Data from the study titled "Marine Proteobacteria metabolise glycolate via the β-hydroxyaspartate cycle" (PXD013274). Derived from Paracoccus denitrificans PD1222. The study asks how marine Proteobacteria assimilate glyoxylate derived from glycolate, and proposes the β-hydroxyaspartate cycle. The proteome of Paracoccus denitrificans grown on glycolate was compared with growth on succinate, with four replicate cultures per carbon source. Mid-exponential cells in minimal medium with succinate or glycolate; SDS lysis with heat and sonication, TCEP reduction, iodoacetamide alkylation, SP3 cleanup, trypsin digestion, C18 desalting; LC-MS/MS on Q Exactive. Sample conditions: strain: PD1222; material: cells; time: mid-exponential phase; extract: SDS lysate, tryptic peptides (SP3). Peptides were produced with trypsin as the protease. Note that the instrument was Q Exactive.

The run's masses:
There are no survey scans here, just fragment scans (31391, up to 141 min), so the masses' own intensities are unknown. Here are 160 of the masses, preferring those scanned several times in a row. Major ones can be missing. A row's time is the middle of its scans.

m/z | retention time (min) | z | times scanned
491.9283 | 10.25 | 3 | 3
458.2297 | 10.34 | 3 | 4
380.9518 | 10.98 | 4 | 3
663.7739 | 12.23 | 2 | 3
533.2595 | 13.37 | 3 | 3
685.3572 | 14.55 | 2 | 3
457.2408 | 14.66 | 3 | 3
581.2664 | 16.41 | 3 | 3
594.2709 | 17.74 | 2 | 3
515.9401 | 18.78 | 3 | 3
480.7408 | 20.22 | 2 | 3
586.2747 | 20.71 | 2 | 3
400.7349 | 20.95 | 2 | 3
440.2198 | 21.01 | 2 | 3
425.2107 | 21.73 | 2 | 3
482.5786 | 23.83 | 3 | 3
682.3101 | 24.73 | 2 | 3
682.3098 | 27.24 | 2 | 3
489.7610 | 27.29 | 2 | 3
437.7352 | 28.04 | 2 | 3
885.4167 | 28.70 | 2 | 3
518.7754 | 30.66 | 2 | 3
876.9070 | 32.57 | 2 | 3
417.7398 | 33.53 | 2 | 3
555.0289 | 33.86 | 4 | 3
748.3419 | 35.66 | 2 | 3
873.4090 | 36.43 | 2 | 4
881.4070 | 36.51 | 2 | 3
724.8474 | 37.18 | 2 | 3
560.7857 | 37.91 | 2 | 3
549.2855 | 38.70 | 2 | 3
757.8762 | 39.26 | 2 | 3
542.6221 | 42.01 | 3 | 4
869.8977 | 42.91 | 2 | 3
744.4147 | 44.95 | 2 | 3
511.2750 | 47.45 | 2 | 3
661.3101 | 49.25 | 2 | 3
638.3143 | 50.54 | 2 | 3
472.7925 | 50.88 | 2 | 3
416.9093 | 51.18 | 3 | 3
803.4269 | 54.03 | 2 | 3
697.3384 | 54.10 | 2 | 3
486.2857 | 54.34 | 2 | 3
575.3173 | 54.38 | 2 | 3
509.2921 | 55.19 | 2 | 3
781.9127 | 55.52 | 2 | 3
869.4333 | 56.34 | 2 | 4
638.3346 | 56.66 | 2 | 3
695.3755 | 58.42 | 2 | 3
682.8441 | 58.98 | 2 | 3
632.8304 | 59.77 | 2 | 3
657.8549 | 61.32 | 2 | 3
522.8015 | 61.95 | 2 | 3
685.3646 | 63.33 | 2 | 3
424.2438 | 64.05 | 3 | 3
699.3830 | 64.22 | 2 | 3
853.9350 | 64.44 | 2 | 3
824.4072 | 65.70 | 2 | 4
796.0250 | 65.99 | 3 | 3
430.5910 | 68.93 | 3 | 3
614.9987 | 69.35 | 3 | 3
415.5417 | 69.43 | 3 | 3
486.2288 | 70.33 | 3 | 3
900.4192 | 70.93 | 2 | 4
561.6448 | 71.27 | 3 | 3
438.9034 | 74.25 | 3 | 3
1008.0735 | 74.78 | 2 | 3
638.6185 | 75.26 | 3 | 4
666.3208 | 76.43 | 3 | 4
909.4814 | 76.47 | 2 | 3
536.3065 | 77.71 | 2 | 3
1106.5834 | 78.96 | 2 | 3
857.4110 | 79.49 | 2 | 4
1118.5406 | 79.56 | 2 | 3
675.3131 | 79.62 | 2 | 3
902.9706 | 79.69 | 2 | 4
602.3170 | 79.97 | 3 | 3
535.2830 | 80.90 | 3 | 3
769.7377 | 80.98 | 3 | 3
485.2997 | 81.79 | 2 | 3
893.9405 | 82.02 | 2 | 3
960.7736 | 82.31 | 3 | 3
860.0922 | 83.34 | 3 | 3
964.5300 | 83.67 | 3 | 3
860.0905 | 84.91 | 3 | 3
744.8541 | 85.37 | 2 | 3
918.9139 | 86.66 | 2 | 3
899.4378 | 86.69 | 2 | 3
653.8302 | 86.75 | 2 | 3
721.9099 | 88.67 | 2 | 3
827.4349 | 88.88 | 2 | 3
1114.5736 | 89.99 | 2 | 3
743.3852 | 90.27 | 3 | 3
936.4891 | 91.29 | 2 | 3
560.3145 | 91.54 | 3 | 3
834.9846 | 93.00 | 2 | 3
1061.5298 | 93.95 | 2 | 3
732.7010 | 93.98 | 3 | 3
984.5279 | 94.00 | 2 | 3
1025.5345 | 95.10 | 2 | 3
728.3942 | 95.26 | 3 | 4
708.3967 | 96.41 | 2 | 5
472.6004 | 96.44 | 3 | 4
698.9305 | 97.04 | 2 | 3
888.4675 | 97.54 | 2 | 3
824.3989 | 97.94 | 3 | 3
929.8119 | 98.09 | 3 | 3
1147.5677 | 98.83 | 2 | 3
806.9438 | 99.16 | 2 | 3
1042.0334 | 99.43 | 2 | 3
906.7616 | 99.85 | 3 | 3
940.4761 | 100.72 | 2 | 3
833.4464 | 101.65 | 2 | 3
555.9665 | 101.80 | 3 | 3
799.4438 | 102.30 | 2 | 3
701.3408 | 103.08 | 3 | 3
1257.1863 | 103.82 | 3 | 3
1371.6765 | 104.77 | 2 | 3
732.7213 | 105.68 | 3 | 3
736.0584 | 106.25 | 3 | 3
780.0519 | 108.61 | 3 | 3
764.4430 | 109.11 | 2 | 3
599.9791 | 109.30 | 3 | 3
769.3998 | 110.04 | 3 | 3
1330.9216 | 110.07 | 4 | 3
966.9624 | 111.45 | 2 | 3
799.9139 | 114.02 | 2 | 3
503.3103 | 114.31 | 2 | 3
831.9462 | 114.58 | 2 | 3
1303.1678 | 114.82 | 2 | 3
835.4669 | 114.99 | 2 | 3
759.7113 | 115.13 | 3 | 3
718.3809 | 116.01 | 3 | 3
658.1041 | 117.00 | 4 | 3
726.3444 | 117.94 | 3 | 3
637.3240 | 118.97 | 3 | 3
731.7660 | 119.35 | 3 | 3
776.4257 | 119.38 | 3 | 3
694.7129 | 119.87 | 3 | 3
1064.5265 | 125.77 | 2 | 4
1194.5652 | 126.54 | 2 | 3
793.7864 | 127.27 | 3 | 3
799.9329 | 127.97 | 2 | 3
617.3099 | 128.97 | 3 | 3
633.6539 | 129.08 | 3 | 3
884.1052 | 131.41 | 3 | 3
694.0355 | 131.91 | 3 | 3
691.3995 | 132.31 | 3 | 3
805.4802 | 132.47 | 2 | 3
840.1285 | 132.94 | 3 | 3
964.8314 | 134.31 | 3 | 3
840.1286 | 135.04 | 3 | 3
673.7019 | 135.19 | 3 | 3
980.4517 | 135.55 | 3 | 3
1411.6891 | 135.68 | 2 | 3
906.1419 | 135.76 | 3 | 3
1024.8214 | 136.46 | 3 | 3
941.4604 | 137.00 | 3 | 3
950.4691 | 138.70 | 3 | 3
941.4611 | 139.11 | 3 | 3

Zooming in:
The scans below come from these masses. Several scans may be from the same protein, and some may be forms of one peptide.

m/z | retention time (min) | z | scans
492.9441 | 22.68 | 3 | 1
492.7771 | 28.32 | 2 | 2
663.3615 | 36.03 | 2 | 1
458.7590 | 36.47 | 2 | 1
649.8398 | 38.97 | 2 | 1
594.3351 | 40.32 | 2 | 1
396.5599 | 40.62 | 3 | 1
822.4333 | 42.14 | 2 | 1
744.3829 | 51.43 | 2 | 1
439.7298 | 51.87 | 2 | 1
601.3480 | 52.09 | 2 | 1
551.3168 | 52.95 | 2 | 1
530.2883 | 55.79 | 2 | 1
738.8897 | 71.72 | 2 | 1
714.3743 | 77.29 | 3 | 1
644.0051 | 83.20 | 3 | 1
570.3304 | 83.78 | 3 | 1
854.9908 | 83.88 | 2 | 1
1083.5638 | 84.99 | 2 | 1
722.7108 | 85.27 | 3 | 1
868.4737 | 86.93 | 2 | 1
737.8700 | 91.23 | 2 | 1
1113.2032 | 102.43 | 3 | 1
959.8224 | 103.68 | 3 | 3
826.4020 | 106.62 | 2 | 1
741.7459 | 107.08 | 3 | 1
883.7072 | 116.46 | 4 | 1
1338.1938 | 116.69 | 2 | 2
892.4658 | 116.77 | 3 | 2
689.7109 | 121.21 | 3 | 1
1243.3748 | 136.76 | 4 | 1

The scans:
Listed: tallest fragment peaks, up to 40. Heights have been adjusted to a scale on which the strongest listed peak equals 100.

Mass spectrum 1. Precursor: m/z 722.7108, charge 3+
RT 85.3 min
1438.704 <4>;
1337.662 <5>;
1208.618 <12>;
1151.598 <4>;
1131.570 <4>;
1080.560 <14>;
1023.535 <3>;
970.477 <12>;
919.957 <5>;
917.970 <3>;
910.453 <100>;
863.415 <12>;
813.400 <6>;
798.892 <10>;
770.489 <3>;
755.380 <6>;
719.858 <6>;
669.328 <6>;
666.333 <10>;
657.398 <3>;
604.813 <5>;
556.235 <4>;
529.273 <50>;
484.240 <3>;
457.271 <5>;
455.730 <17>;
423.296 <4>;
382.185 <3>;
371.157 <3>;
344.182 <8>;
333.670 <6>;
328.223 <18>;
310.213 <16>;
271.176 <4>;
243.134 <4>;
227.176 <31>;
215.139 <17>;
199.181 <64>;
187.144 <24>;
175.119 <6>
Peptide candidates:
  LITLESATEGAGIPFHPGAER, 99%
Protein: TRAP transporter solute receptor, TAXI family (Pden_0664, A1AZT2)
Peak assignments:
y1 175.119
y5 529.273
y6 666.333
y6++ 333.670
y7 813.400
y8 910.453
y8++ 455.730
y9 1023.535
y10 1080.560
y11 1151.598
y12 1208.618
y12++ 604.813
y13 1337.662
y13++ 669.328
y14 1438.704
y14++ 719.858
y15++ 755.380
y16++ 798.892
y17++ 863.415
y18++ 919.957
y19++ 970.477
b2 227.176
b3 328.223
b3-H2O 310.213
b4-H2O 423.296
a2 199.181
internal IT-CO 187.144
internal IT 215.139
internal LE 243.134
internal TLE 344.182
internal PFH 382.185

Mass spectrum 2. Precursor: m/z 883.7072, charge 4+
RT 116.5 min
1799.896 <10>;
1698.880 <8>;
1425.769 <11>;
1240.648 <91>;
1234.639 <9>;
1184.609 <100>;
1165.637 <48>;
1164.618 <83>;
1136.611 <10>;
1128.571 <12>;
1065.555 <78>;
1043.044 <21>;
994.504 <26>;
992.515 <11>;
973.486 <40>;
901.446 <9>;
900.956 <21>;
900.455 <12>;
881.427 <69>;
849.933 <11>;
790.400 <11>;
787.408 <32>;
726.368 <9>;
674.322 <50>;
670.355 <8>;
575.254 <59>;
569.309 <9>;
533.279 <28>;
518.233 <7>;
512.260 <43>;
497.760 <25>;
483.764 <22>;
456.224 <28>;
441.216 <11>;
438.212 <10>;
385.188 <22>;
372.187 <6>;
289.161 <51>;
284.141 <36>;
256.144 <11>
Peptide candidates:
  GAVHFPAGSGIAVPWTALTSADGKPAVWLVGNDNR, 99%
Protein: Efflux transporter, RND family, MFP subunit (Pden_2653, A1B5E6)
Peak assignments:
y2 289.161
y4 518.233
y5 575.254
y6 674.322
y7 787.408
y8 973.486
y11 1240.648
y13 1425.769
y16 1698.880
y16++ 849.933
y17 1799.896
y17++ 900.455
y19++ 992.515
y20++ 1043.044
y22++ 1184.609
b5 512.260
b10 881.427
b10++ 441.216
b11 994.504
b11++ 497.760
b12 1065.555
b12++ 533.279
b13 1164.618
internal PW-CO 256.144
internal PW 284.141
internal ADGK 372.187
internal PWT 385.188
internal PWTA 456.224
internal PWTAL 569.309
internal PWTALT 670.355
y17++ isotope 900.956

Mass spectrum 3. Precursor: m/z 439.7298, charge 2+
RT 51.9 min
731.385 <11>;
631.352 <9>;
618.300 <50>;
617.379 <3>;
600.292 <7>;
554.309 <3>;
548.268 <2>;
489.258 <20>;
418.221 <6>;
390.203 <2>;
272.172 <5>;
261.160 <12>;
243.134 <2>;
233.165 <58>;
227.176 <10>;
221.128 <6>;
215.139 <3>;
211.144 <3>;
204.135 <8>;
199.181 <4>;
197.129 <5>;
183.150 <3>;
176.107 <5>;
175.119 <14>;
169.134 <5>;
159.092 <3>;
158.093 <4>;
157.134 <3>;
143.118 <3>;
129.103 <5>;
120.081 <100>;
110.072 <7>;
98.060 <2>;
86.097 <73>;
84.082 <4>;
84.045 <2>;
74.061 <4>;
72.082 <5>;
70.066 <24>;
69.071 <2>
Peptide candidates:
  FLEAGWR, 99%
Protein: Short-chain dehydrogenase/reductase SDR (Pden_2754, A1B5P4)
Peak assignments:
y1 175.119
y3 418.221
y4 489.258
y5 618.300
y6 731.385
b2 261.160
b3 390.203
y1-NH3 158.093
y5-H2O 600.292
a2 233.165
internal LE-CO 215.139
internal LE 243.134
Imm-E-H2O 84.045
Imm-L/I 86.097
Imm-F 120.081
Imm-W 159.092

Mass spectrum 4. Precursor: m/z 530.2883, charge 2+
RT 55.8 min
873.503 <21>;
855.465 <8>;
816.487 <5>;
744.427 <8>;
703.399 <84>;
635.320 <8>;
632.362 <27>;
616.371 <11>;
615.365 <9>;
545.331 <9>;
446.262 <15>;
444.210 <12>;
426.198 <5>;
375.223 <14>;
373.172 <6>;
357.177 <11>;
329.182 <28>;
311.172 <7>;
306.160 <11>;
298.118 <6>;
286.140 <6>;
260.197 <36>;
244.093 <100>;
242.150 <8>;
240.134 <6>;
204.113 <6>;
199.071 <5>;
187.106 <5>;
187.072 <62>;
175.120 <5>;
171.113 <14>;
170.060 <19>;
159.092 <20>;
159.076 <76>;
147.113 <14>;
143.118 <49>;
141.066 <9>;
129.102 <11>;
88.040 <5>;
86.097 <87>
Peptide candidates:
  DAGIASVADLK, 99%
Protein: TRAP transporter solute receptor, TAXI family (Pden_0664, A1AZT2)
Peak assignments:
y1 147.113
y2 260.197
y3 375.223
y4 446.262
y5 545.331
y6 632.362
y7 703.399
y8 816.487
y9 873.503
b2 187.072
b3 244.093
b4 357.177
y1-H2O 129.102
a1 88.040
a2 159.076
a4 329.182
internal GI-CO 143.118
internal GI 171.113
internal SV 187.106
internal AGI 242.150
internal VAD 286.140
internal SVAD 373.172
Imm-L/I 86.097

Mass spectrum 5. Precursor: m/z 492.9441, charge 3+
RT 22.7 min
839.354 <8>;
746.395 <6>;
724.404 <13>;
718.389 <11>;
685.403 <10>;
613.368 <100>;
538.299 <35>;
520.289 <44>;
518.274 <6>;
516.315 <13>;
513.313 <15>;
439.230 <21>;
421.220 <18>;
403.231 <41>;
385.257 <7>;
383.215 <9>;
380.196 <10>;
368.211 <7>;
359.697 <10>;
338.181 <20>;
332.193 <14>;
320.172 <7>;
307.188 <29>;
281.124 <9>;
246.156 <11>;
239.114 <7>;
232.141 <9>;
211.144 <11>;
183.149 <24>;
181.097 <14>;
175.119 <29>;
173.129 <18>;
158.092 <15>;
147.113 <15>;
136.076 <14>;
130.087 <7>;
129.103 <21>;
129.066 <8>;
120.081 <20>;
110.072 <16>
Peptide candidates:
  TVHTVPTQPIAGQK, 90%
Peak assignments:
y1 147.113
y3 332.193
y4 403.231
y5 516.315
y6 613.368
y6++ 307.188
b3 338.181
b4 439.230
b5 538.299
y1-H2O 129.103
y1-NH3 130.087
y7-NH3 724.404
b3-H2O 320.172
b4-H2O 421.220
b5-H2O 520.289
b7-H2O 718.389
b7-H2O++ 359.697
a2 173.129
internal AG 129.066
internal PI-CO 183.149
internal PI 211.144
internal HT 239.114
Imm-H 110.072

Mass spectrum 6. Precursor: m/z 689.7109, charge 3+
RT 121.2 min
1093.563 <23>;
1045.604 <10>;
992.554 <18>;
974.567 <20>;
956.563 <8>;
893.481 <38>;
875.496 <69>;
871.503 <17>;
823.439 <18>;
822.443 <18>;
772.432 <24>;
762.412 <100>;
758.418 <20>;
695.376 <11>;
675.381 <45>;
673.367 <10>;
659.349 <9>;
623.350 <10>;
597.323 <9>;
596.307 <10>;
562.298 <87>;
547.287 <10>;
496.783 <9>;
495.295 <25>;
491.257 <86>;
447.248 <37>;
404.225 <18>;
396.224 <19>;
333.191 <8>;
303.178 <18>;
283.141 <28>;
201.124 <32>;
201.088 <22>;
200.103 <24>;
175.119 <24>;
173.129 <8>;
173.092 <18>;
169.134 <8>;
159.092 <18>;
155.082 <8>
Peptide candidates:
  AEPGQIVGAAQAVISLASATGR, 99%
Protein: Efflux transporter, RND family, MFP subunit (Pden_2653, A1B5E6)
Peak assignments:
y1 175.119
y3 333.191
y4 404.225
y5 491.257
y6 562.298
y7 675.381
y8 762.412
y9 875.496
y10 974.567
y11 1045.604
b2 201.088
b6 596.307
b7 695.376
b9 823.439
b12 1093.563
y10-H2O 956.563
a2 173.092
internal PG 155.082
internal IS-CO 173.129
internal AQ 200.103
internal IS 201.124
internal PGQ 283.141
internal PGQI 396.224
internal PGQIV 495.295

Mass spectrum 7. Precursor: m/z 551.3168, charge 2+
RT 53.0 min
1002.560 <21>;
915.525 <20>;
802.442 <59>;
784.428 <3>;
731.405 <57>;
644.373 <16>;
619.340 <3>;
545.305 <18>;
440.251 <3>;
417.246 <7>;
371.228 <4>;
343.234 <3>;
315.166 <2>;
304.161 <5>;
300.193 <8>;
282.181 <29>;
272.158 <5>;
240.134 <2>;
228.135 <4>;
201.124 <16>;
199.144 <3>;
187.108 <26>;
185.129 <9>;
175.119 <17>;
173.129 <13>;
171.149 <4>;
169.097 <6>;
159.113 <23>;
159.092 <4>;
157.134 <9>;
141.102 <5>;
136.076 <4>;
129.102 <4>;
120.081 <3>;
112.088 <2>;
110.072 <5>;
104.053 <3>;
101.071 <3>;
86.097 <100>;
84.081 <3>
Peptide candidates:
  VSLASVQIER, 99%
Protein: Efflux transporter, RND family, MFP subunit (Pden_2653, A1B5E6)
Peak assignments:
y1 175.119
y2 304.161
y3 417.246
y4 545.305
y5 644.373
y6 731.405
y7 802.442
y8 915.525
y9 1002.560
b2 187.108
b3 300.193
b4 371.228
y7-H2O 784.428
b2-H2O 169.097
b3-H2O 282.181
b5-H2O 440.251
a2 159.113
a4 343.234
internal LA-CO 157.134
internal SL-CO 173.129
internal LA 185.129
internal SL 201.124
internal VQ 228.135
internal SLA 272.158
internal SVQ 315.166
Imm-L/I 86.097
Imm-Q 101.071
Imm-R-NH3 112.088

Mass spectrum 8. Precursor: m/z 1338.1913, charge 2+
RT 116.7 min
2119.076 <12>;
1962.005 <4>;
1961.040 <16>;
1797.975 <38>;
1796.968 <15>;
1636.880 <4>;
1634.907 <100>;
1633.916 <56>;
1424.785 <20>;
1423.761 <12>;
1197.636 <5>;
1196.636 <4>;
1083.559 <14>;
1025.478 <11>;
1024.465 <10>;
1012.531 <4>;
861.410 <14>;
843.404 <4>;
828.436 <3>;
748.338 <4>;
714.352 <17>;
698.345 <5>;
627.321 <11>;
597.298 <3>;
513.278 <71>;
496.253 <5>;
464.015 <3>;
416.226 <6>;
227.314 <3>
Peptide candidates:
  IGTGGTAGTYYPIGGLIANAISNPPGSR, 90%
Protein: TRAP transporter solute receptor, TAXI family (Pden_0664, A1AZT2)
Peak assignments:
y4 416.226
y5 513.278
y6 627.321
y7 714.352
y10 1012.531
y11 1083.559
y12 1196.636
y15 1423.761
y17 1633.916
y18 1796.968
b21 1962.005
y5-NH3 496.253
b8-H2O 597.298
b9-H2O 698.345
b10-H2O 861.410
b11-H2O 1024.465
y12 isotope 1197.636
y17 isotope 1634.907

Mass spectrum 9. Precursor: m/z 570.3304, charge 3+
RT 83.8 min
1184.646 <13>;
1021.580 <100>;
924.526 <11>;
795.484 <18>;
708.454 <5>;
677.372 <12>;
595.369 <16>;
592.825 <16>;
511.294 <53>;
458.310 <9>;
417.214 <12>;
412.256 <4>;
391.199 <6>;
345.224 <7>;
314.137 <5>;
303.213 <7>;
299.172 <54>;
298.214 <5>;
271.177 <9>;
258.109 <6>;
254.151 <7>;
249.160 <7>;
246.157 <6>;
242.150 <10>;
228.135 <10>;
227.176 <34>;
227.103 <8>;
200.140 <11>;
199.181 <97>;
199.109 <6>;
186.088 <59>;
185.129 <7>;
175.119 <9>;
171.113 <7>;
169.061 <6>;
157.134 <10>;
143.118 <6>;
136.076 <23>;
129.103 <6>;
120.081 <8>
Peptide candidates:
  LIANLYPESIHLVAR, 99%
Protein: TRAP transporter solute receptor, TAXI family (Pden_0664, A1AZT2)
Peak assignments:
y1 175.119
y2 246.157
y3 345.224
y4 458.310
y5 595.369
y6 708.454
y7 795.484
y8 924.526
y9 1021.580
y9++ 511.294
y10 1184.646
y10++ 592.825
b2 227.176
b3 298.214
b4 412.256
a2 199.181
internal VA-CO 143.118
internal IA-CO 157.134
internal VA 171.113
internal IA 185.129
internal AN 186.088
internal PE-CO 199.109
internal NL-CO 200.140
internal PE 227.103
internal NL 228.135
internal IAN 299.172
internal PES 314.137
internal NLY 391.199
Imm-Y 136.076

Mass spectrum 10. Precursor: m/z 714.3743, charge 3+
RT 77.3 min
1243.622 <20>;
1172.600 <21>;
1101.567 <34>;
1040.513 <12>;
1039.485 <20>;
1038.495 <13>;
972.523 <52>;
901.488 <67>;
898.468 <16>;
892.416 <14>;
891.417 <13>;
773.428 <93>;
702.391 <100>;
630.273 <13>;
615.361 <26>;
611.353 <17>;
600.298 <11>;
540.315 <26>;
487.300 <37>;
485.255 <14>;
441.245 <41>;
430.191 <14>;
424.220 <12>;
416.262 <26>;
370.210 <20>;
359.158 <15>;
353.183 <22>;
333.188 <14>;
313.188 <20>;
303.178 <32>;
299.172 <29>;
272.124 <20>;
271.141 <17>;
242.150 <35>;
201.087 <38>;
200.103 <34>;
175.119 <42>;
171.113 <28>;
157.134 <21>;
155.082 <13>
Peptide candidates:
  VAQAAVASAEAAEAQASQALQR, 90%
Protein: Efflux transporter, RND family, MFP subunit (Pden_2653, A1B5E6)
Peak assignments:
y1 175.119
y2 303.178
y3 416.262
y4 487.300
y5 615.361
y6 702.391
y7 773.428
y8 901.488
y9 972.523
y10 1101.567
y11 1172.600
b2 171.113
b3 299.172
b4 370.210
b5 441.245
b6 540.315
b7 611.353
b10 898.468
b4-NH3 353.183
b5-NH3 424.220
internal AQ 200.103
internal AE 201.087
internal LQ 242.150
internal AQA 271.141
internal AEA 272.124
internal QAL 313.188
internal ASAE 359.158

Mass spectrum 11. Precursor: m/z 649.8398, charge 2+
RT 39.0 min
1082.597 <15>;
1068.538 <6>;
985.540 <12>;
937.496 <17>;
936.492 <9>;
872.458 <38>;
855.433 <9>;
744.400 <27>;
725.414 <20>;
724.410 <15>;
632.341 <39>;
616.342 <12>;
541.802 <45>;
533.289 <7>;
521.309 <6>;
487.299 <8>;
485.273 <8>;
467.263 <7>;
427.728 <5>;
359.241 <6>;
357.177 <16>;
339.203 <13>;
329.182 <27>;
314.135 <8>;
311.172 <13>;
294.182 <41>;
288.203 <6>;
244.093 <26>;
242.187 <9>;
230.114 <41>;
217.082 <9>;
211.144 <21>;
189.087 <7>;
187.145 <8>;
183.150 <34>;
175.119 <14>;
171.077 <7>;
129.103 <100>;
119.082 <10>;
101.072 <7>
Peptide candidates:
  TDPLQQEQALR, 99%
Protein: Efflux transporter, RND family, MFP subunit (Pden_2653, A1B5E6)
Peak assignments:
y1 175.119
y2 288.203
y3 359.241
y4 487.299
y5 616.342
y6 744.400
y7 872.458
y8 985.540
y9 1082.597
y9++ 541.802
b2 217.082
b3 314.135
y7-NH3 855.433
y7-H2O++ 427.728
y9-NH3++ 533.289
a2 189.087
internal PLQ 339.203
internal PLQQ 467.263
Imm-Q 101.072

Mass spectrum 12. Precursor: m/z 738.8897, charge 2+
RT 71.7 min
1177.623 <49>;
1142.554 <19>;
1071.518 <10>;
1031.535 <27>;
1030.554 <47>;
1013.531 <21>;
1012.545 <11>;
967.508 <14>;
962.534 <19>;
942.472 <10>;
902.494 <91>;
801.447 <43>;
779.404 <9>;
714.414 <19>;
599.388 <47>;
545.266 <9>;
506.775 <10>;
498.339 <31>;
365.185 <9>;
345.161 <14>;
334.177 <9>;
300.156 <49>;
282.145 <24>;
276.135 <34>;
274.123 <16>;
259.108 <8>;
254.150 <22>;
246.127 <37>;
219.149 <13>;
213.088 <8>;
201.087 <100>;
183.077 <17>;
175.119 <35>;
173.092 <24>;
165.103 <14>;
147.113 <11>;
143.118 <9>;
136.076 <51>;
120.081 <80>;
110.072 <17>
Peptide candidates:
  EAVFQTSDTPLLR, 99%
Protein: Efflux transporter, RND family, MFP subunit (Pden_2653, A1B5E6)
Peak assignments:
y1 175.119
y4 498.339
y5 599.388
y6 714.414
y7 801.447
y8 902.494
y9 1030.554
y10 1177.623
b2 201.087
b3 300.156
y9-H2O 1012.545
y9-NH3 1013.531
y9-H2O++ 506.775
b2-H2O 183.077
b3-H2O 282.145
a2 173.092
internal FQ 276.135
Imm-F 120.081

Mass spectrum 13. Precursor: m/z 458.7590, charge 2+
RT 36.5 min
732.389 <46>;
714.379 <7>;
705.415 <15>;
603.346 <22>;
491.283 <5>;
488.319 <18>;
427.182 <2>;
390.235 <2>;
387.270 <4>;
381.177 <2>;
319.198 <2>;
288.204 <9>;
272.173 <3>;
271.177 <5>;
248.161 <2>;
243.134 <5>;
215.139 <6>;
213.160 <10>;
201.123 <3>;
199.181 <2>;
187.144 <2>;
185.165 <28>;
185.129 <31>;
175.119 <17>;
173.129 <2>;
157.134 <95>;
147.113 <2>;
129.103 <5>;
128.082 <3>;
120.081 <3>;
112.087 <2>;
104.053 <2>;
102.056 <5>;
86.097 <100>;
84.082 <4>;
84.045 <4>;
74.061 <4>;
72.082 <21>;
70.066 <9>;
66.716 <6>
Peptide candidates:
  ALEDTVIR, 99%
Protein: Efflux transporter, RND family, MFP subunit (Pden_2653, A1B5E6)
Peak assignments:
y1 175.119
y2 288.204
y3 387.270
y4 488.319
y5 603.346
y6 732.389
b2 185.129
y2-NH3 271.177
y6-H2O 714.379
a2 157.134
internal TV-CO 173.129
internal TV 201.123
internal LE-CO 215.139
internal LE 243.134
Imm-V 72.082
Imm-T 74.061
Imm-E-H2O 84.045
Imm-L/I 86.097
Imm-E 102.056
Imm-R-NH3 112.087
Looks chimeric with: LVTLTAATK/2 at m/z 459.29, with y1 147.113, b2 213.160, y2 248.161, y3 319.198, y4 390.235, y5 491.283, y7 705.415

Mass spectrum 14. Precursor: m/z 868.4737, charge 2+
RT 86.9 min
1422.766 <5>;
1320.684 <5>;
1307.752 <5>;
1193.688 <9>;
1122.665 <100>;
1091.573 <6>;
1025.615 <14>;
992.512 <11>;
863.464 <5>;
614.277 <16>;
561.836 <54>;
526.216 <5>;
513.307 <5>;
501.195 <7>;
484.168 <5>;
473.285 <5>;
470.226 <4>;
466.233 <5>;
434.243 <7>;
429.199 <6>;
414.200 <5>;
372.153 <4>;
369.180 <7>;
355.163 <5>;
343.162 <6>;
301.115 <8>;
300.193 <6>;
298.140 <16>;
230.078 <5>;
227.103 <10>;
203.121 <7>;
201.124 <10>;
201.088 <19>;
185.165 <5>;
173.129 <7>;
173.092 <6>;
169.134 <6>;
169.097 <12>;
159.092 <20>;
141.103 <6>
Peptide candidates:
  AEIDNAPPAASLLGAAVR, 90%
Protein: Efflux transporter, RND family, MFP subunit (Pden_2653, A1B5E6)
Peak assignments:
y5 473.285
y11 1025.615
y11++ 513.307
y12 1122.665
y12++ 561.836
y13 1193.688
y14 1307.752
y15 1422.766
b2 201.088
b4 429.199
b6 614.277
b14 1320.684
b5-NH3 526.216
a2 173.092
internal AP-CO 141.103
internal AP 169.097
internal SL-CO 173.129
internal SL 201.124
internal DN 230.078
internal DNA 301.115
internal IDN 343.162
internal IDNA 414.200
Looks chimeric with: VMWTQVETGSAITWK/2 at m/z 868.94, with y3 434.243, y8 863.464, y9 992.512, y10 1091.573

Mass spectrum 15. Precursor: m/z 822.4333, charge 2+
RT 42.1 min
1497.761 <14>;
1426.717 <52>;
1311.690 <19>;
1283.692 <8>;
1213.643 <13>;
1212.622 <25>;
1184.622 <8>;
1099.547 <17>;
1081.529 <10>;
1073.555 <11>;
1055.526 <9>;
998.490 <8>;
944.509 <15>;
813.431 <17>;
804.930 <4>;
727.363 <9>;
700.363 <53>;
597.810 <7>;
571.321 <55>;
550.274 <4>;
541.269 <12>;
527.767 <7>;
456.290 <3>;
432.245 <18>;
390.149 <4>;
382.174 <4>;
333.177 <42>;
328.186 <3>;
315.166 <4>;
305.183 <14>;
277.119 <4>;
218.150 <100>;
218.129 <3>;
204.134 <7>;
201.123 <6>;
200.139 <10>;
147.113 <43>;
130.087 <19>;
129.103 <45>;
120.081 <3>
Peptide candidates:
  RVSLDEPGSGTLVDAK, 99%
Protein: TRAP transporter solute receptor, TAXI family (Pden_0664, A1AZT2)
Peak assignments:
y1 147.113
y2 218.150
y3 333.177
y4 432.245
y10 944.509
y11 1073.555
b4 456.290
b5 571.321
b6 700.363
b10 998.490
b11 1099.547
b11++ 550.274
b12 1212.622
b13 1311.690
b14 1426.717
b15 1497.761
y1-H2O 129.103
y1-NH3 130.087
y2-H2O 200.139
y2-NH3 201.123
y3-H2O 315.166
y11-H2O 1055.526
b11-H2O 1081.529
b11-H2O++ 541.269
b12-H2O++ 597.810
a12 1184.622
a13 1283.692
parent-H2O++ 813.431
internal LVD 328.186

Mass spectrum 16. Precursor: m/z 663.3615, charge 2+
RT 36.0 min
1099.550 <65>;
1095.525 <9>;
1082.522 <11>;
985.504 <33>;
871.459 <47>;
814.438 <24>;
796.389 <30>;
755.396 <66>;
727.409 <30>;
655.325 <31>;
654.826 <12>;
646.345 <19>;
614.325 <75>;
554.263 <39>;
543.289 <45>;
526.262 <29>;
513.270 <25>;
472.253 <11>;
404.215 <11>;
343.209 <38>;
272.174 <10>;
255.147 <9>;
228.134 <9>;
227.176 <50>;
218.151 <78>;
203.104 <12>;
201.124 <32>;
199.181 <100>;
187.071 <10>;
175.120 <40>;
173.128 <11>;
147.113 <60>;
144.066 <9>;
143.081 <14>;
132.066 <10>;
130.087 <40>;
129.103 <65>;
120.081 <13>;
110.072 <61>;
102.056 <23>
Peptide candidates:
  IINNGSIAAEAPR, 99%
Protein: Short-chain dehydrogenase/reductase SDR (Pden_2754, A1B5P4)
Peak assignments:
y1 175.120
y2 272.174
y3 343.209
y4 472.253
y5 543.289
y6 614.325
y7 727.409
y8 814.438
y9 871.459
y10 985.504
y11 1099.550
b2 227.176
y2-NH3 255.147
y5-NH3 526.262
y11-NH3 1082.522
a2 199.181
internal AA 143.081
internal SI-CO 173.128
internal SI 201.124
internal IN 228.134
Imm-E 102.056

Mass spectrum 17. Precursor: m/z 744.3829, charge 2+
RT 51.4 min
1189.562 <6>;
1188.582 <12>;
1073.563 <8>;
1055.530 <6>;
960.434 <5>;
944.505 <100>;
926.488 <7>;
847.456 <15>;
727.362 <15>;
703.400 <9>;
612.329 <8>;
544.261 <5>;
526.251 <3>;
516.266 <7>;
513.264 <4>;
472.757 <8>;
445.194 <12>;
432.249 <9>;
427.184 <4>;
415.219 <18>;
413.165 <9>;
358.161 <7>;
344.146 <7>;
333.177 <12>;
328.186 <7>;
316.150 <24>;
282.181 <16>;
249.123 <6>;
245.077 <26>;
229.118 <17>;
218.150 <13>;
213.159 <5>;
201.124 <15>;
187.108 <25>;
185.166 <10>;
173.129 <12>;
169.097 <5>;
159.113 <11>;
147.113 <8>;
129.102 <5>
Relative to scan 15, the neutral mass is about 156.10 Da lighter. Recurring here: that scan's y1, y2, y3, y4 and y10. Moved by the same mass: that scan's b5 to 415.219 (b4 here), b6 to 544.261 (b5 here).
Peptide candidates:
  VSLDEPGSGTLVDAK, 99%
Protein: TRAP transporter solute receptor, TAXI family (Pden_0664, A1AZT2)
Peak assignments:
y1 147.113
y2 218.150
y3 333.177
y4 432.249
y7 703.400
y9 847.456
y10 944.505
y10++ 472.757
y12 1188.582
b2 187.108
b4 415.219
b5 544.261
y1-H2O 129.102
y2-NH3 201.124
y3-NH3 316.150
y10-H2O 926.488
y11-H2O 1055.530
b2-H2O 169.097
b3-H2O 282.181
b5-H2O 526.251
a2 159.113
a5 516.266
internal LV-CO 185.166
internal LV 213.159
internal LD 229.118
internal DE 245.077
internal LVD 328.186
internal LDE 358.161
internal SLDE 445.194
internal PGSGTL 513.264

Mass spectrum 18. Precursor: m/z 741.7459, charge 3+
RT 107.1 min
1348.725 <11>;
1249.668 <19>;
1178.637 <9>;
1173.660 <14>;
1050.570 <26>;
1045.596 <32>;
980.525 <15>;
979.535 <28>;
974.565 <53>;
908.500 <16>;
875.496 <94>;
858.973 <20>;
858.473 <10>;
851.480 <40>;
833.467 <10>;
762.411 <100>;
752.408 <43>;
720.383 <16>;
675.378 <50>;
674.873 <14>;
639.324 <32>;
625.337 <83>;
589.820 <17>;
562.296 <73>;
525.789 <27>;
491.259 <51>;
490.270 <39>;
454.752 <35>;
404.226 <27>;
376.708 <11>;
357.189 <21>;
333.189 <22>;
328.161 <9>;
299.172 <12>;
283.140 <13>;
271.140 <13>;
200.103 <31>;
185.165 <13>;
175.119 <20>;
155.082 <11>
Relative to scan 6, this peptide measures about 156.11 Da heavier. Shared peaks include scan 6's y4, y5, y6, y7, y8, y9, y10 and y11. Moved by the same mass: scan 6's b2 to 357.189 (b3 here), b6 to 752.408 (b7 here), b7 to 851.480 (b8 here), b9 to 979.535 (b10 here), b12 to 1249.668 (b13 here).
Peptide candidates:
  RAEPGQIVGAAQAVISLASATGR, 99%
Protein: Efflux transporter, RND family, MFP subunit (Pden_2653, A1B5E6)
Peak assignments:
y1 175.119
y3 333.189
y4 404.226
y5 491.259
y6 562.296
y7 675.378
y8 762.411
y9 875.496
y10 974.565
y11 1045.596
y12 1173.660
b3 357.189
b6 639.324
b7 752.408
b7++ 376.708
b8 851.480
b9 908.500
b9++ 454.752
b10 979.535
b10++ 490.270
b11 1050.570
b11++ 525.789
b12 1178.637
b12++ 589.820
b13 1249.668
b13++ 625.337
b14 1348.725
b14++ 674.873
y9-NH3 858.473
b8-H2O 833.467
internal PG 155.082
internal AQ 200.103
internal AAQ 271.140
internal PGQ 283.140
internal GQI 299.172
internal GAAQ 328.161

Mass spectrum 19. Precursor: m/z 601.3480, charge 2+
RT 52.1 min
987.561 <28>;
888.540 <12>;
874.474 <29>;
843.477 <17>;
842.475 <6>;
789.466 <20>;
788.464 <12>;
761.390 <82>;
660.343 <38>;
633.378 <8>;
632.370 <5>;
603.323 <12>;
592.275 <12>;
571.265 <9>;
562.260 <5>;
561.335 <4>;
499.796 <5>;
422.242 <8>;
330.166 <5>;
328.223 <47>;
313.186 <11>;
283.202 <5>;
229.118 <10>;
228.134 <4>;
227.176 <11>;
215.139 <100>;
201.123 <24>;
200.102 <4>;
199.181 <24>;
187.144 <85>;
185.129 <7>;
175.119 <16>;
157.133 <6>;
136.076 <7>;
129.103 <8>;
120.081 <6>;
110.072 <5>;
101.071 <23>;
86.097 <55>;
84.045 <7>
Peptide candidates:
  TILITGGGSGIGR, 99%
Protein: Short-chain dehydrogenase/reductase SDR (Pden_2754, A1B5P4)
Peak assignments:
y1 175.119
y7 603.323
y8 660.343
y9 761.390
y10 874.474
y11 987.561
b2 215.139
b3 328.223
a2 187.144
internal IL-CO 199.181
internal IL 227.176
internal GIG 228.134
Imm-L/I 86.097

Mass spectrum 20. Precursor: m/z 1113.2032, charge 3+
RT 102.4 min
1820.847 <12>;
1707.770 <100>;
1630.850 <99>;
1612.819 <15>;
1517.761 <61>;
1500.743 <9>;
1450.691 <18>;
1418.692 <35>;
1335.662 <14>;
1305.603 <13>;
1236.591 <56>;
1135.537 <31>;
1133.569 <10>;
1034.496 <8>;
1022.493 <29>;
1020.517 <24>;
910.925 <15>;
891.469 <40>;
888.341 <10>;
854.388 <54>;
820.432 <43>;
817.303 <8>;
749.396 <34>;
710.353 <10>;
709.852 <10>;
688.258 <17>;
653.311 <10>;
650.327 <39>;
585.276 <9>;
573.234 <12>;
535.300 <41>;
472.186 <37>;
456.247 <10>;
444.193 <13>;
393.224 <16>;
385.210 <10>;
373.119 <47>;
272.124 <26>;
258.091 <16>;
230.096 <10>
Peptide candidates:
  EAALAETAAGHPDALVLPC[Carbamidomethyl]DVTDEAAVDAAFAR, 98%
Protein: Short-chain dehydrogenase/reductase SDR (Pden_2754, A1B5P4)
Peak assignments:
y3 393.224
y5 535.300
y6 650.327
y7 749.396
y8 820.432
y9 891.469
y10 1020.517
y11 1135.537
y12 1236.591
y13 1335.662
y14 1450.691
y16 1707.770
y16++ 854.388
y17 1820.847
y17++ 910.925
b3 272.124
b4 385.210
b5 456.247
b11 1022.493
b14 1305.603
b14++ 653.311
b15 1418.692
b15++ 709.852
b16 1517.761
b17 1630.850
internal PC[Carbamidomethyl]-CO 230.096
internal PC[Carbamidomethyl] 258.091
internal PC[Carbamidomethyl]D 373.119
internal PC[Carbamidomethyl]DV 472.186
internal PC[Carbamidomethyl]DVT 573.234
internal PC[Carbamidomethyl]DVTD 688.258
b15++ isotope 710.353

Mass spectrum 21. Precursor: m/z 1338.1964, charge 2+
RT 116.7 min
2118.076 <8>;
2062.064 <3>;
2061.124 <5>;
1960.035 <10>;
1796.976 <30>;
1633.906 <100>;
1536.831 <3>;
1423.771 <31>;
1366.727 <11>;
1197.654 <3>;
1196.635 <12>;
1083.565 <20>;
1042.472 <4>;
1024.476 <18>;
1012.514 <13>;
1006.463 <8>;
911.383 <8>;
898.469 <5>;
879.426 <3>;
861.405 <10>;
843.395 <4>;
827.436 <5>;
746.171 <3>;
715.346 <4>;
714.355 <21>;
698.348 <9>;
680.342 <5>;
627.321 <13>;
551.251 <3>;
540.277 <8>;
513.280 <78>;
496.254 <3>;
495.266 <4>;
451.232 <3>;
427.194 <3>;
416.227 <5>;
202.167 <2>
The same precursor as scan 8 and at about the same time. Recurring here: that scan's y6, y7, y10, y11, y12, y15, y17 and y18.
Peptide candidates:
  IGTGGTAGTYYPIGGLIANAISNPPGSR, 99%
Protein: TRAP transporter solute receptor, TAXI family (Pden_0664, A1AZT2)
Peak assignments:
y4 416.227
y5 513.280
y6 627.321
y7 714.355
y8 827.436
y9 898.469
y10 1012.514
y11 1083.565
y12 1196.635
y14 1366.727
y15 1423.771
y16 1536.831
y17 1633.906
y18 1796.976
y19 1960.035
y21 2118.076
b10 879.426
b11 1042.472
y5-H2O 495.266
y5-NH3 496.254
b7-H2O 540.277
b9-H2O 698.348
b10-H2O 861.405
b11-H2O 1024.476

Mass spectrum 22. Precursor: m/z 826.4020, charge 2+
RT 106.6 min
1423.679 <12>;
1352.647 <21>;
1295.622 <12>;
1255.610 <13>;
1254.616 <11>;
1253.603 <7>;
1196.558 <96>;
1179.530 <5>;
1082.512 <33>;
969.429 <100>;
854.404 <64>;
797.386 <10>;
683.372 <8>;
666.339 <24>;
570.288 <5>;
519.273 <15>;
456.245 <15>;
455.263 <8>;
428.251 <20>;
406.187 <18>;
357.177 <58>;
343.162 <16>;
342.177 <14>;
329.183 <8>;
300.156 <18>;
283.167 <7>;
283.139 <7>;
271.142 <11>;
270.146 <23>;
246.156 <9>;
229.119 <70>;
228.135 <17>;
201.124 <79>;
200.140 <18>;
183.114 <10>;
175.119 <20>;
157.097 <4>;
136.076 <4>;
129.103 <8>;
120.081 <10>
Peptide candidates:
  DIAGVNIDGMFLC[Carbamidomethyl]AR, 99%
Protein: Short-chain dehydrogenase/reductase SDR (Pden_2754, A1B5P4)
Peak assignments:
y1 175.119
y2 246.156
y3 406.187
y4 519.273
y5 666.339
y6 797.386
y7 854.404
y8 969.429
y9 1082.512
y10 1196.558
y11 1295.622
y12 1352.647
y13 1423.679
b2 229.119
b3 300.156
b4 357.177
b5 456.245
b6 570.288
b7 683.372
y10-NH3 1179.530
a2 201.124
a4 329.183
a5 428.251
internal GV-CO 129.103
internal GV 157.097
internal NI-CO 200.140
internal NI 228.135
internal GVN 271.142
internal AGVN 342.177
internal NID 343.162
Imm-F 120.081

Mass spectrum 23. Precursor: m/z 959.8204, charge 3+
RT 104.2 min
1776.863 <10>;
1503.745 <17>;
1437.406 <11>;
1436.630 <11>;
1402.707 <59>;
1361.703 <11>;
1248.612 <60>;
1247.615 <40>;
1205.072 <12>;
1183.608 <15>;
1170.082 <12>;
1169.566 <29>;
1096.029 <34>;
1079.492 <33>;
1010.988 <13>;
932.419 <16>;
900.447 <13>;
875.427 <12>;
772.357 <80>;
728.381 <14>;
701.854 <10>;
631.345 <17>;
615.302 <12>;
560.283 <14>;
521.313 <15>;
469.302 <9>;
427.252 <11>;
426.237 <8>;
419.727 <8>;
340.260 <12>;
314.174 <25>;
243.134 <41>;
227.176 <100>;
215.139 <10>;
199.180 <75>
Peptide candidates:
  IILEAFGLSESDVTPEYLKPDQAADR, 90%
Protein: TRAP transporter solute receptor, TAXI family (Pden_0664, A1AZT2)
Peak assignments:
y5 560.283
y7 772.357
y8 900.447
y12 1402.707
y12++ 701.854
y13 1503.745
y18++ 1010.988
y20++ 1096.029
y21++ 1169.566
y22++ 1205.072
b2 227.176
b3 340.260
b4 469.302
a2 199.180
internal LE-CO 215.139
internal LE 243.134
internal LEA 314.174
internal ILEA 427.252
internal PEYLK 631.345

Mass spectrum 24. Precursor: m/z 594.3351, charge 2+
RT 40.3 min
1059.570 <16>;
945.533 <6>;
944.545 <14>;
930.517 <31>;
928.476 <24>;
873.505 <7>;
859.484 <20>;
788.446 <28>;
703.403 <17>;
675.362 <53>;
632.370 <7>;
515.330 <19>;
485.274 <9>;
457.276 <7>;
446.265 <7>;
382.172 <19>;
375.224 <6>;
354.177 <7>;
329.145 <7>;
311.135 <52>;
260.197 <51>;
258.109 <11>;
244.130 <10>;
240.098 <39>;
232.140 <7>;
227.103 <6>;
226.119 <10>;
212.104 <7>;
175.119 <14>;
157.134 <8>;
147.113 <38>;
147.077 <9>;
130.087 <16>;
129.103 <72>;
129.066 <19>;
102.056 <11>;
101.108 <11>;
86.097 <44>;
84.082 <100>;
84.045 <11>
Relative to scan 4, the neutral mass is about 128.09 Da heavier. Recurring here: scan 4's y1, y2, y3, y4, y6, y7 and y9. Moved by the same mass: that scan's b4 to 485.274 (b5 here).
Peptide candidates:
  KDAGIASVADLK, 99%
Protein: TRAP transporter solute receptor, TAXI family (Pden_0664, A1AZT2)
Peak assignments:
y1 147.113
y2 260.197
y3 375.224
y4 446.265
y6 632.370
y7 703.403
y9 873.505
y10 944.545
y11 1059.570
b2 244.130
b5 485.274
b10 928.476
y1-H2O 129.103
y1-NH3 130.087
b2-H2O 226.119
b2-NH3 227.103
b4-H2O 354.177
a1 101.108
a5 457.276
Imm-K-NH3 84.082
Imm-L/I 86.097

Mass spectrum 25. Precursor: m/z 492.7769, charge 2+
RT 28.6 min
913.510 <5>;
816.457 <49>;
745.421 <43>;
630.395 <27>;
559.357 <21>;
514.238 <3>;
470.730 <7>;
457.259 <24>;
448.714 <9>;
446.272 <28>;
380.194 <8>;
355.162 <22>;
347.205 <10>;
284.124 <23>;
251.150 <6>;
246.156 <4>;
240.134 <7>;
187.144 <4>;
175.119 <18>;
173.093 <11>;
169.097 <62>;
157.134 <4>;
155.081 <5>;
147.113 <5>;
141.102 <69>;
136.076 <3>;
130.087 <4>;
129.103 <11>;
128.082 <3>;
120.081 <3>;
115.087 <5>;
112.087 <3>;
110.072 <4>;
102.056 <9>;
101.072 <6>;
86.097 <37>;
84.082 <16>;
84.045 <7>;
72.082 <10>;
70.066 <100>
Peptide candidates:
  APADAIVTAR, 99%
Protein: Efflux transporter, RND family, MFP subunit (Pden_2653, A1B5E6)
Peak assignments:
y1 175.119
y2 246.156
y3 347.205
y4 446.272
y5 559.357
y6 630.395
y7 745.421
y8 816.457
y9 913.510
y9++ 457.259
b2 169.097
b3 240.134
b4 355.162
a2 141.102
internal TA-H2O 155.081
internal TA 173.093
internal PAD 284.124
Imm-P 70.066
Imm-V 72.082
Imm-L/I 86.097
Imm-R-NH3 112.087

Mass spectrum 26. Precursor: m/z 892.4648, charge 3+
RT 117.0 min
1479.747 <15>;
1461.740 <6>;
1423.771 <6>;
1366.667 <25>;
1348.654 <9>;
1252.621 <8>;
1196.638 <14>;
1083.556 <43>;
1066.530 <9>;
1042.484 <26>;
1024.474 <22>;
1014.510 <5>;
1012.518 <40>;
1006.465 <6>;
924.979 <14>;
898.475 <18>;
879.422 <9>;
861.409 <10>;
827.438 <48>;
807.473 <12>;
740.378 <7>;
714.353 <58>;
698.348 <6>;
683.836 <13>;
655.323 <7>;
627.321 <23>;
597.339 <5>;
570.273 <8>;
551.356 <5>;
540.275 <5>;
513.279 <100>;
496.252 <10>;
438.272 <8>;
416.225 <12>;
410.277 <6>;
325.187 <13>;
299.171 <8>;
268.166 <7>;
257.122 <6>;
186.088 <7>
Same neutral mass as scan 8, at another charge and at about the same time. The peaks in common include scan 8's y4, y5, y6, y7, y10, y11, y12 and y15.
Peptide candidates:
  IGTGGTAGTYYPIGGLIANAISNPPGSR, 90%
Protein: TRAP transporter solute receptor, TAXI family (Pden_0664, A1AZT2)
Peak assignments:
y4 416.225
y5 513.279
y6 627.321
y7 714.353
y8 827.438
y9 898.475
y10 1012.518
y11 1083.556
y12 1196.638
y15 1423.771
b10 879.422
b11 1042.484
b13 1252.621
b15 1366.667
b16 1479.747
y5-NH3 496.252
y11-NH3 1066.530
b7-H2O 540.275
b9-H2O 698.348
b10-H2O 861.409
b11-H2O 1024.474
b15-H2O 1348.654
b16-H2O 1461.740
internal AN 186.088
internal PIG 268.166
internal IAN 299.171
internal PIGG 325.187
internal PIGGL 438.272
internal PIGGLI 551.356

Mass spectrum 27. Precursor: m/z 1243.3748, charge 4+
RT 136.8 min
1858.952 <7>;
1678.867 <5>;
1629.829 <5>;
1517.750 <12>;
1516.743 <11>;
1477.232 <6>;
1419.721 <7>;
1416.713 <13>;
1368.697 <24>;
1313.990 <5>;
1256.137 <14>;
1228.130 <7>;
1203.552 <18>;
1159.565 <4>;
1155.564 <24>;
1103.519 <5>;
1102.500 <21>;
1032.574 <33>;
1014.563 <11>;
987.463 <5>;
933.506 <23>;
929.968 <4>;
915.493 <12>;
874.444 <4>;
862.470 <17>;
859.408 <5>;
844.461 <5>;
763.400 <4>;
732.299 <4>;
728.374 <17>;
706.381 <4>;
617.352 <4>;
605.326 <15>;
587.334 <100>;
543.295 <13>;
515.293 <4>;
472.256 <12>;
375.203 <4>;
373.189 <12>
Peptide candidates: unidentified

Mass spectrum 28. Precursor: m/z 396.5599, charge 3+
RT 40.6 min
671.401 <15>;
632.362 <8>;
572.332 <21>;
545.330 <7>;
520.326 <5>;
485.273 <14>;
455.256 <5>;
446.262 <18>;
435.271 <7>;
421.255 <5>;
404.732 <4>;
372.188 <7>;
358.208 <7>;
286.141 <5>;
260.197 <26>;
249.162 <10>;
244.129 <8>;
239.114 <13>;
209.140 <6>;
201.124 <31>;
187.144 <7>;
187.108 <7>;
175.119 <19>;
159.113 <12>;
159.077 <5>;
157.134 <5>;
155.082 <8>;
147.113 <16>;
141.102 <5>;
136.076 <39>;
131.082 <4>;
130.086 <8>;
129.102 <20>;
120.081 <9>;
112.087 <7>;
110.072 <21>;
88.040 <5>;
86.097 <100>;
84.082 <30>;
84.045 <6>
Same neutral mass as scan 24, in a different charge state and at about the same time. Recurring here: scan 24's b2, b5, y1, y2, y4 and y6.
Peptide candidates:
  KDAGIASVADLK, 99%
Protein: TRAP transporter solute receptor, TAXI family (Pden_0664, A1AZT2)
Peak assignments:
y1 147.113
y2 260.197
y4 446.262
y5 545.330
y6 632.362
b2 244.129
b4 372.188
b5 485.273
y1-H2O 129.102
y1-NH3 130.086
internal VAD 286.141
Imm-K-NH3 84.082
Imm-L/I 86.097
Imm-D 88.040

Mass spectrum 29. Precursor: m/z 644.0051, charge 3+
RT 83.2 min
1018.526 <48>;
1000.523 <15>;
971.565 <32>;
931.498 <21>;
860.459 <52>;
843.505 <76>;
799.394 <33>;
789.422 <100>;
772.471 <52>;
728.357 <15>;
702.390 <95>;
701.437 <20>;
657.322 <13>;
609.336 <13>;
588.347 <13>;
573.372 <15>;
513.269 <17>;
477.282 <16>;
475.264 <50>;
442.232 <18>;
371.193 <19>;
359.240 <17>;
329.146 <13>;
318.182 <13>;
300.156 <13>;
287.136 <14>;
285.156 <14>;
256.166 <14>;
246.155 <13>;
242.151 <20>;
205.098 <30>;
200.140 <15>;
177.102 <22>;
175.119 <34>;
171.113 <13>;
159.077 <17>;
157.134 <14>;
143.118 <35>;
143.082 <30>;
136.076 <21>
Peptide candidates:
  AALDAASQALSAASGGLTQAR, 99%
Protein: Efflux transporter, RND family, MFP subunit (Pden_2653, A1B5E6)
Peak assignments:
y1 175.119
y2 246.155
y4 475.264
y5 588.347
y7 702.390
y8 789.422
y9 860.459
y10 931.498
y11 1018.526
b2 143.082
b3 256.166
b4 371.193
b5 442.232
b6 513.269
b8 728.357
b9 799.394
y11-H2O 1000.523
internal GL-CO 143.118
internal AS 159.077
internal GL 171.113
internal ASQ 287.136
internal ALD 300.156
Looks chimeric with: GFLQAAQTIAIR/2 at m/z 644.87, with b2 205.098, b3 318.182, y3 359.240, y5 573.372, y7 772.471, y8 843.505, y9 971.565

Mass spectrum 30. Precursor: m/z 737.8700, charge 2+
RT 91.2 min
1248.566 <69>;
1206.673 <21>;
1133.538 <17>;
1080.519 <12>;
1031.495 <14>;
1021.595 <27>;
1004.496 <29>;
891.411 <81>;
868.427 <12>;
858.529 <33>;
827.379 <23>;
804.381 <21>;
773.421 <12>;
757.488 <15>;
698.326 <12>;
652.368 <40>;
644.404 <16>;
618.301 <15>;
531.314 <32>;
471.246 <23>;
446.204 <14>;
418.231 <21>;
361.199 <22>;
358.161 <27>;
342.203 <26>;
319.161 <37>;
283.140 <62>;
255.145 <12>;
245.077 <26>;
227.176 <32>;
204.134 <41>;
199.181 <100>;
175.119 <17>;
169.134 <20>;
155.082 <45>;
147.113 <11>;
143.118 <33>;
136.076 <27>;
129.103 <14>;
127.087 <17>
Peptide candidates:
  LIDEISWQEWR, 99%
Protein: Short-chain dehydrogenase/reductase SDR (Pden_2754, A1B5P4)
Peak assignments:
y1 175.119
y2 361.199
y4 618.301
y5 804.381
y6 891.411
y7 1004.496
y8 1133.538
y9 1248.566
b2 227.176
b3 342.203
b4 471.246
a2 199.181
internal DE 245.077
internal IDE 358.161
Looks chimeric with: GLPGQYTLILVDGK/2 at m/z 737.42, with y1 147.113, y2 204.134, y3 319.161, y4 418.231, y5 531.314, y7 757.488, y8 858.529, y9 1021.595, y11 1206.673

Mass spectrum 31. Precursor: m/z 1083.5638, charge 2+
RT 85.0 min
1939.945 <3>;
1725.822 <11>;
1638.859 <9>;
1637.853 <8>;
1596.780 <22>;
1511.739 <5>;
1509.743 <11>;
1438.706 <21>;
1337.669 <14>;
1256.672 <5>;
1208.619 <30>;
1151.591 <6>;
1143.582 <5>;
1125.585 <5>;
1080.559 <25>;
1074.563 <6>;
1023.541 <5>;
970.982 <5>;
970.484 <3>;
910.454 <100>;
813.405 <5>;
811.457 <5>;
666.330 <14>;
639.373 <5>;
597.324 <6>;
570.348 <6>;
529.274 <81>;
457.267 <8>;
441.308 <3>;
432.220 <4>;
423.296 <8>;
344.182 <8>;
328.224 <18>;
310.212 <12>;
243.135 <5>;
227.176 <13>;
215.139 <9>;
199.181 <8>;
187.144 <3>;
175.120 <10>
Same neutral mass as scan 1, in a different charge state and at about the same time. The peaks in common include that scan's y8, y9, y10, y11, y12, y13, y14 and y19++.
Peptide candidates:
  LITLESATEGAGIPFHPGAER, 99%
Protein: TRAP transporter solute receptor, TAXI family (Pden_0664, A1AZT2)
Peak assignments:
y1 175.120
y4 432.220
y5 529.274
y6 666.330
y7 813.405
y8 910.454
y9 1023.541
y10 1080.559
y11 1151.591
y12 1208.619
y13 1337.669
y14 1438.706
y15 1509.743
y16 1596.780
y17 1725.822
y19 1939.945
y19++ 970.484
b2 227.176
b3 328.224
b4 441.308
b5 570.348
b12 1143.582
b13 1256.672
b16 1637.853
b3-H2O 310.212
b4-H2O 423.296
b6-H2O 639.373
b8-H2O 811.457
b12-H2O 1125.585
a2 199.181
parent-H2O++ 1074.563
internal IT-CO 187.144
internal IT 215.139
internal LE 243.135
internal TLE 344.182
internal ITLE 457.267
y19++ isotope 970.982
b16 isotope 1638.859

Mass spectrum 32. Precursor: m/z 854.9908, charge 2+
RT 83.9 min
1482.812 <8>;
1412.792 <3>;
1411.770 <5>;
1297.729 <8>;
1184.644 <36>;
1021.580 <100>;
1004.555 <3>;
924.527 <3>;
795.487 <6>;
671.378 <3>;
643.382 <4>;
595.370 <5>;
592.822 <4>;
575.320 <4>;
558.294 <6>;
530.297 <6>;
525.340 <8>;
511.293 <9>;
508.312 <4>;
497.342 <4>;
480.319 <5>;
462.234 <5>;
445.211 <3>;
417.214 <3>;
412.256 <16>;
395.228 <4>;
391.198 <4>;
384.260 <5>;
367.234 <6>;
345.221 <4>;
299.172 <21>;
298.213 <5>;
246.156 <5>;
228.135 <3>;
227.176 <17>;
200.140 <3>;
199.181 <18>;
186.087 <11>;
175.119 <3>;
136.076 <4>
The same neutral mass as scan 9, in a different charge state and at about the same time. Shared peaks include scan 9's y3, y5, y7, y8, y9, y9++, y10 and y10++.
Peptide candidates:
  LIANLYPESIHLVAR, 99%
Protein: TRAP transporter solute receptor, TAXI family (Pden_0664, A1AZT2)
Peak assignments:
y1 175.119
y2 246.156
y3 345.221
y5 595.370
y7 795.487
y8 924.527
y9 1021.580
y9++ 511.293
y10 1184.644
y10++ 592.822
y11 1297.729
y12 1411.770
y13 1482.812
b2 227.176
b3 298.213
b4 412.256
b5 525.340
y9-NH3 1004.555
b4-NH3 395.228
b5-NH3 508.312
b6-NH3 671.378
a2 199.181
a4 384.260
a5 497.342
internal AN 186.087
internal NL-CO 200.140
internal NL 228.135
internal IAN 299.172
internal NLY 391.198
internal ANLY 462.234
Imm-Y 136.076

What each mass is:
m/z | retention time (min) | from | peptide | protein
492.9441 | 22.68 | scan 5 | TVHTVPTQPIAGQK | -
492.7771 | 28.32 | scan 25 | APADAIVTAR | Efflux transporter, RND family, MFP subunit (A1B5E6)
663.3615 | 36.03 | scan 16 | IINNGSIAAEAPR | Short-chain dehydrogenase/reductase SDR (A1B5P4)
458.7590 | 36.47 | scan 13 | ALEDTVIR | Efflux transporter, RND family, MFP subunit (A1B5E6)
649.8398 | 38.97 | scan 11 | TDPLQQEQALR | Efflux transporter, RND family, MFP subunit (A1B5E6)
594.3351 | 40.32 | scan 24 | KDAGIASVADLK | TRAP transporter solute receptor, TAXI family (A1AZT2)
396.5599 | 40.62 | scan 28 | KDAGIASVADLK | TRAP transporter solute receptor, TAXI family (A1AZT2)
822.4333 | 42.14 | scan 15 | RVSLDEPGSGTLVDAK | TRAP transporter solute receptor, TAXI family (A1AZT2)
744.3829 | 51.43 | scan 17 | VSLDEPGSGTLVDAK | TRAP transporter solute receptor, TAXI family (A1AZT2)
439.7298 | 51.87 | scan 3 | FLEAGWR | Short-chain dehydrogenase/reductase SDR (A1B5P4)
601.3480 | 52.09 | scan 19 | TILITGGGSGIGR | Short-chain dehydrogenase/reductase SDR (A1B5P4)
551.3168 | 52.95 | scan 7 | VSLASVQIER | Efflux transporter, RND family, MFP subunit (A1B5E6)
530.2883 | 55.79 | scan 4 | DAGIASVADLK | TRAP transporter solute receptor, TAXI family (A1AZT2)
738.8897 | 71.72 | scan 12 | EAVFQTSDTPLLR | Efflux transporter, RND family, MFP subunit (A1B5E6)
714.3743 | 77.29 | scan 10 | VAQAAVASAEAAEAQASQALQR | Efflux transporter, RND family, MFP subunit (A1B5E6)
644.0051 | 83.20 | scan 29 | AALDAASQALSAASGGLTQAR | Efflux transporter, RND family, MFP subunit (A1B5E6)
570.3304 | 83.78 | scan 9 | LIANLYPESIHLVAR | TRAP transporter solute receptor, TAXI family (A1AZT2)
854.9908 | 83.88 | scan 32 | LIANLYPESIHLVAR | TRAP transporter solute receptor, TAXI family (A1AZT2)
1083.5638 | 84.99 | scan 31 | LITLESATEGAGIPFHPGAER | TRAP transporter solute receptor, TAXI family (A1AZT2)
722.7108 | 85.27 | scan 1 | LITLESATEGAGIPFHPGAER | TRAP transporter solute receptor, TAXI family (A1AZT2)
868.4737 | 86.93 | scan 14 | AEIDNAPPAASLLGAAVR | Efflux transporter, RND family, MFP subunit (A1B5E6)
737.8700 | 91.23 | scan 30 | LIDEISWQEWR | Short-chain dehydrogenase/reductase SDR (A1B5P4)
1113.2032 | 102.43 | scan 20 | EAALAETAAGHPDALVLPC[Carbamidomethyl]DVTDEAAVDAAFAR | Short-chain dehydrogenase/reductase SDR (A1B5P4)
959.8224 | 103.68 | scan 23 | IILEAFGLSESDVTPEYLKPDQAADR | TRAP transporter solute receptor, TAXI family (A1AZT2)
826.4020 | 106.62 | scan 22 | DIAGVNIDGMFLC[Carbamidomethyl]AR | Short-chain dehydrogenase/reductase SDR (A1B5P4)
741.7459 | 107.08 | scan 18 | RAEPGQIVGAAQAVISLASATGR | Efflux transporter, RND family, MFP subunit (A1B5E6)
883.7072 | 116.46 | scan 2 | GAVHFPAGSGIAVPWTALTSADGKPAVWLVGNDNR | Efflux transporter, RND family, MFP subunit (A1B5E6)
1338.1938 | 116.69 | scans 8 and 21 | IGTGGTAGTYYPIGGLIANAISNPPGSR | TRAP transporter solute receptor, TAXI family (A1AZT2)
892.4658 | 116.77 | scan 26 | IGTGGTAGTYYPIGGLIANAISNPPGSR | TRAP transporter solute receptor, TAXI family (A1AZT2)
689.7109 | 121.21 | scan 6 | AEPGQIVGAAQAVISLASATGR | Efflux transporter, RND family, MFP subunit (A1B5E6)
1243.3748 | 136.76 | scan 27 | unassigned | -

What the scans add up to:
- Scans 1, 4, 8, 9, 15, 17, 21, 23, 24, 26, 28, 31 and 32: 8 peptides of TRAP transporter solute receptor, TAXI family (Pden_0664, A1AZT2). These scans cover residues 30-57, 123-149, 152-193 and 304-324 of its 333 residues.
- Scans 2, 6, 7, 10, 11, 12, 13, 14, 18, 25 and 29: 11 peptides of Efflux transporter, RND family, MFP subunit (Pden_2653, A1B5E6). These scans cover residues 119-151, 164-184, 193-246 and 287-349 of its 391 residues.
- Scans 3, 16, 19, 20, 22 and 30: 6 peptides of Short-chain dehydrogenase/reductase SDR (Pden_2754, A1B5P4). These scans cover residues 3-15, 21-27, 35-67, 90-115 and 131-143 of its 245 residues.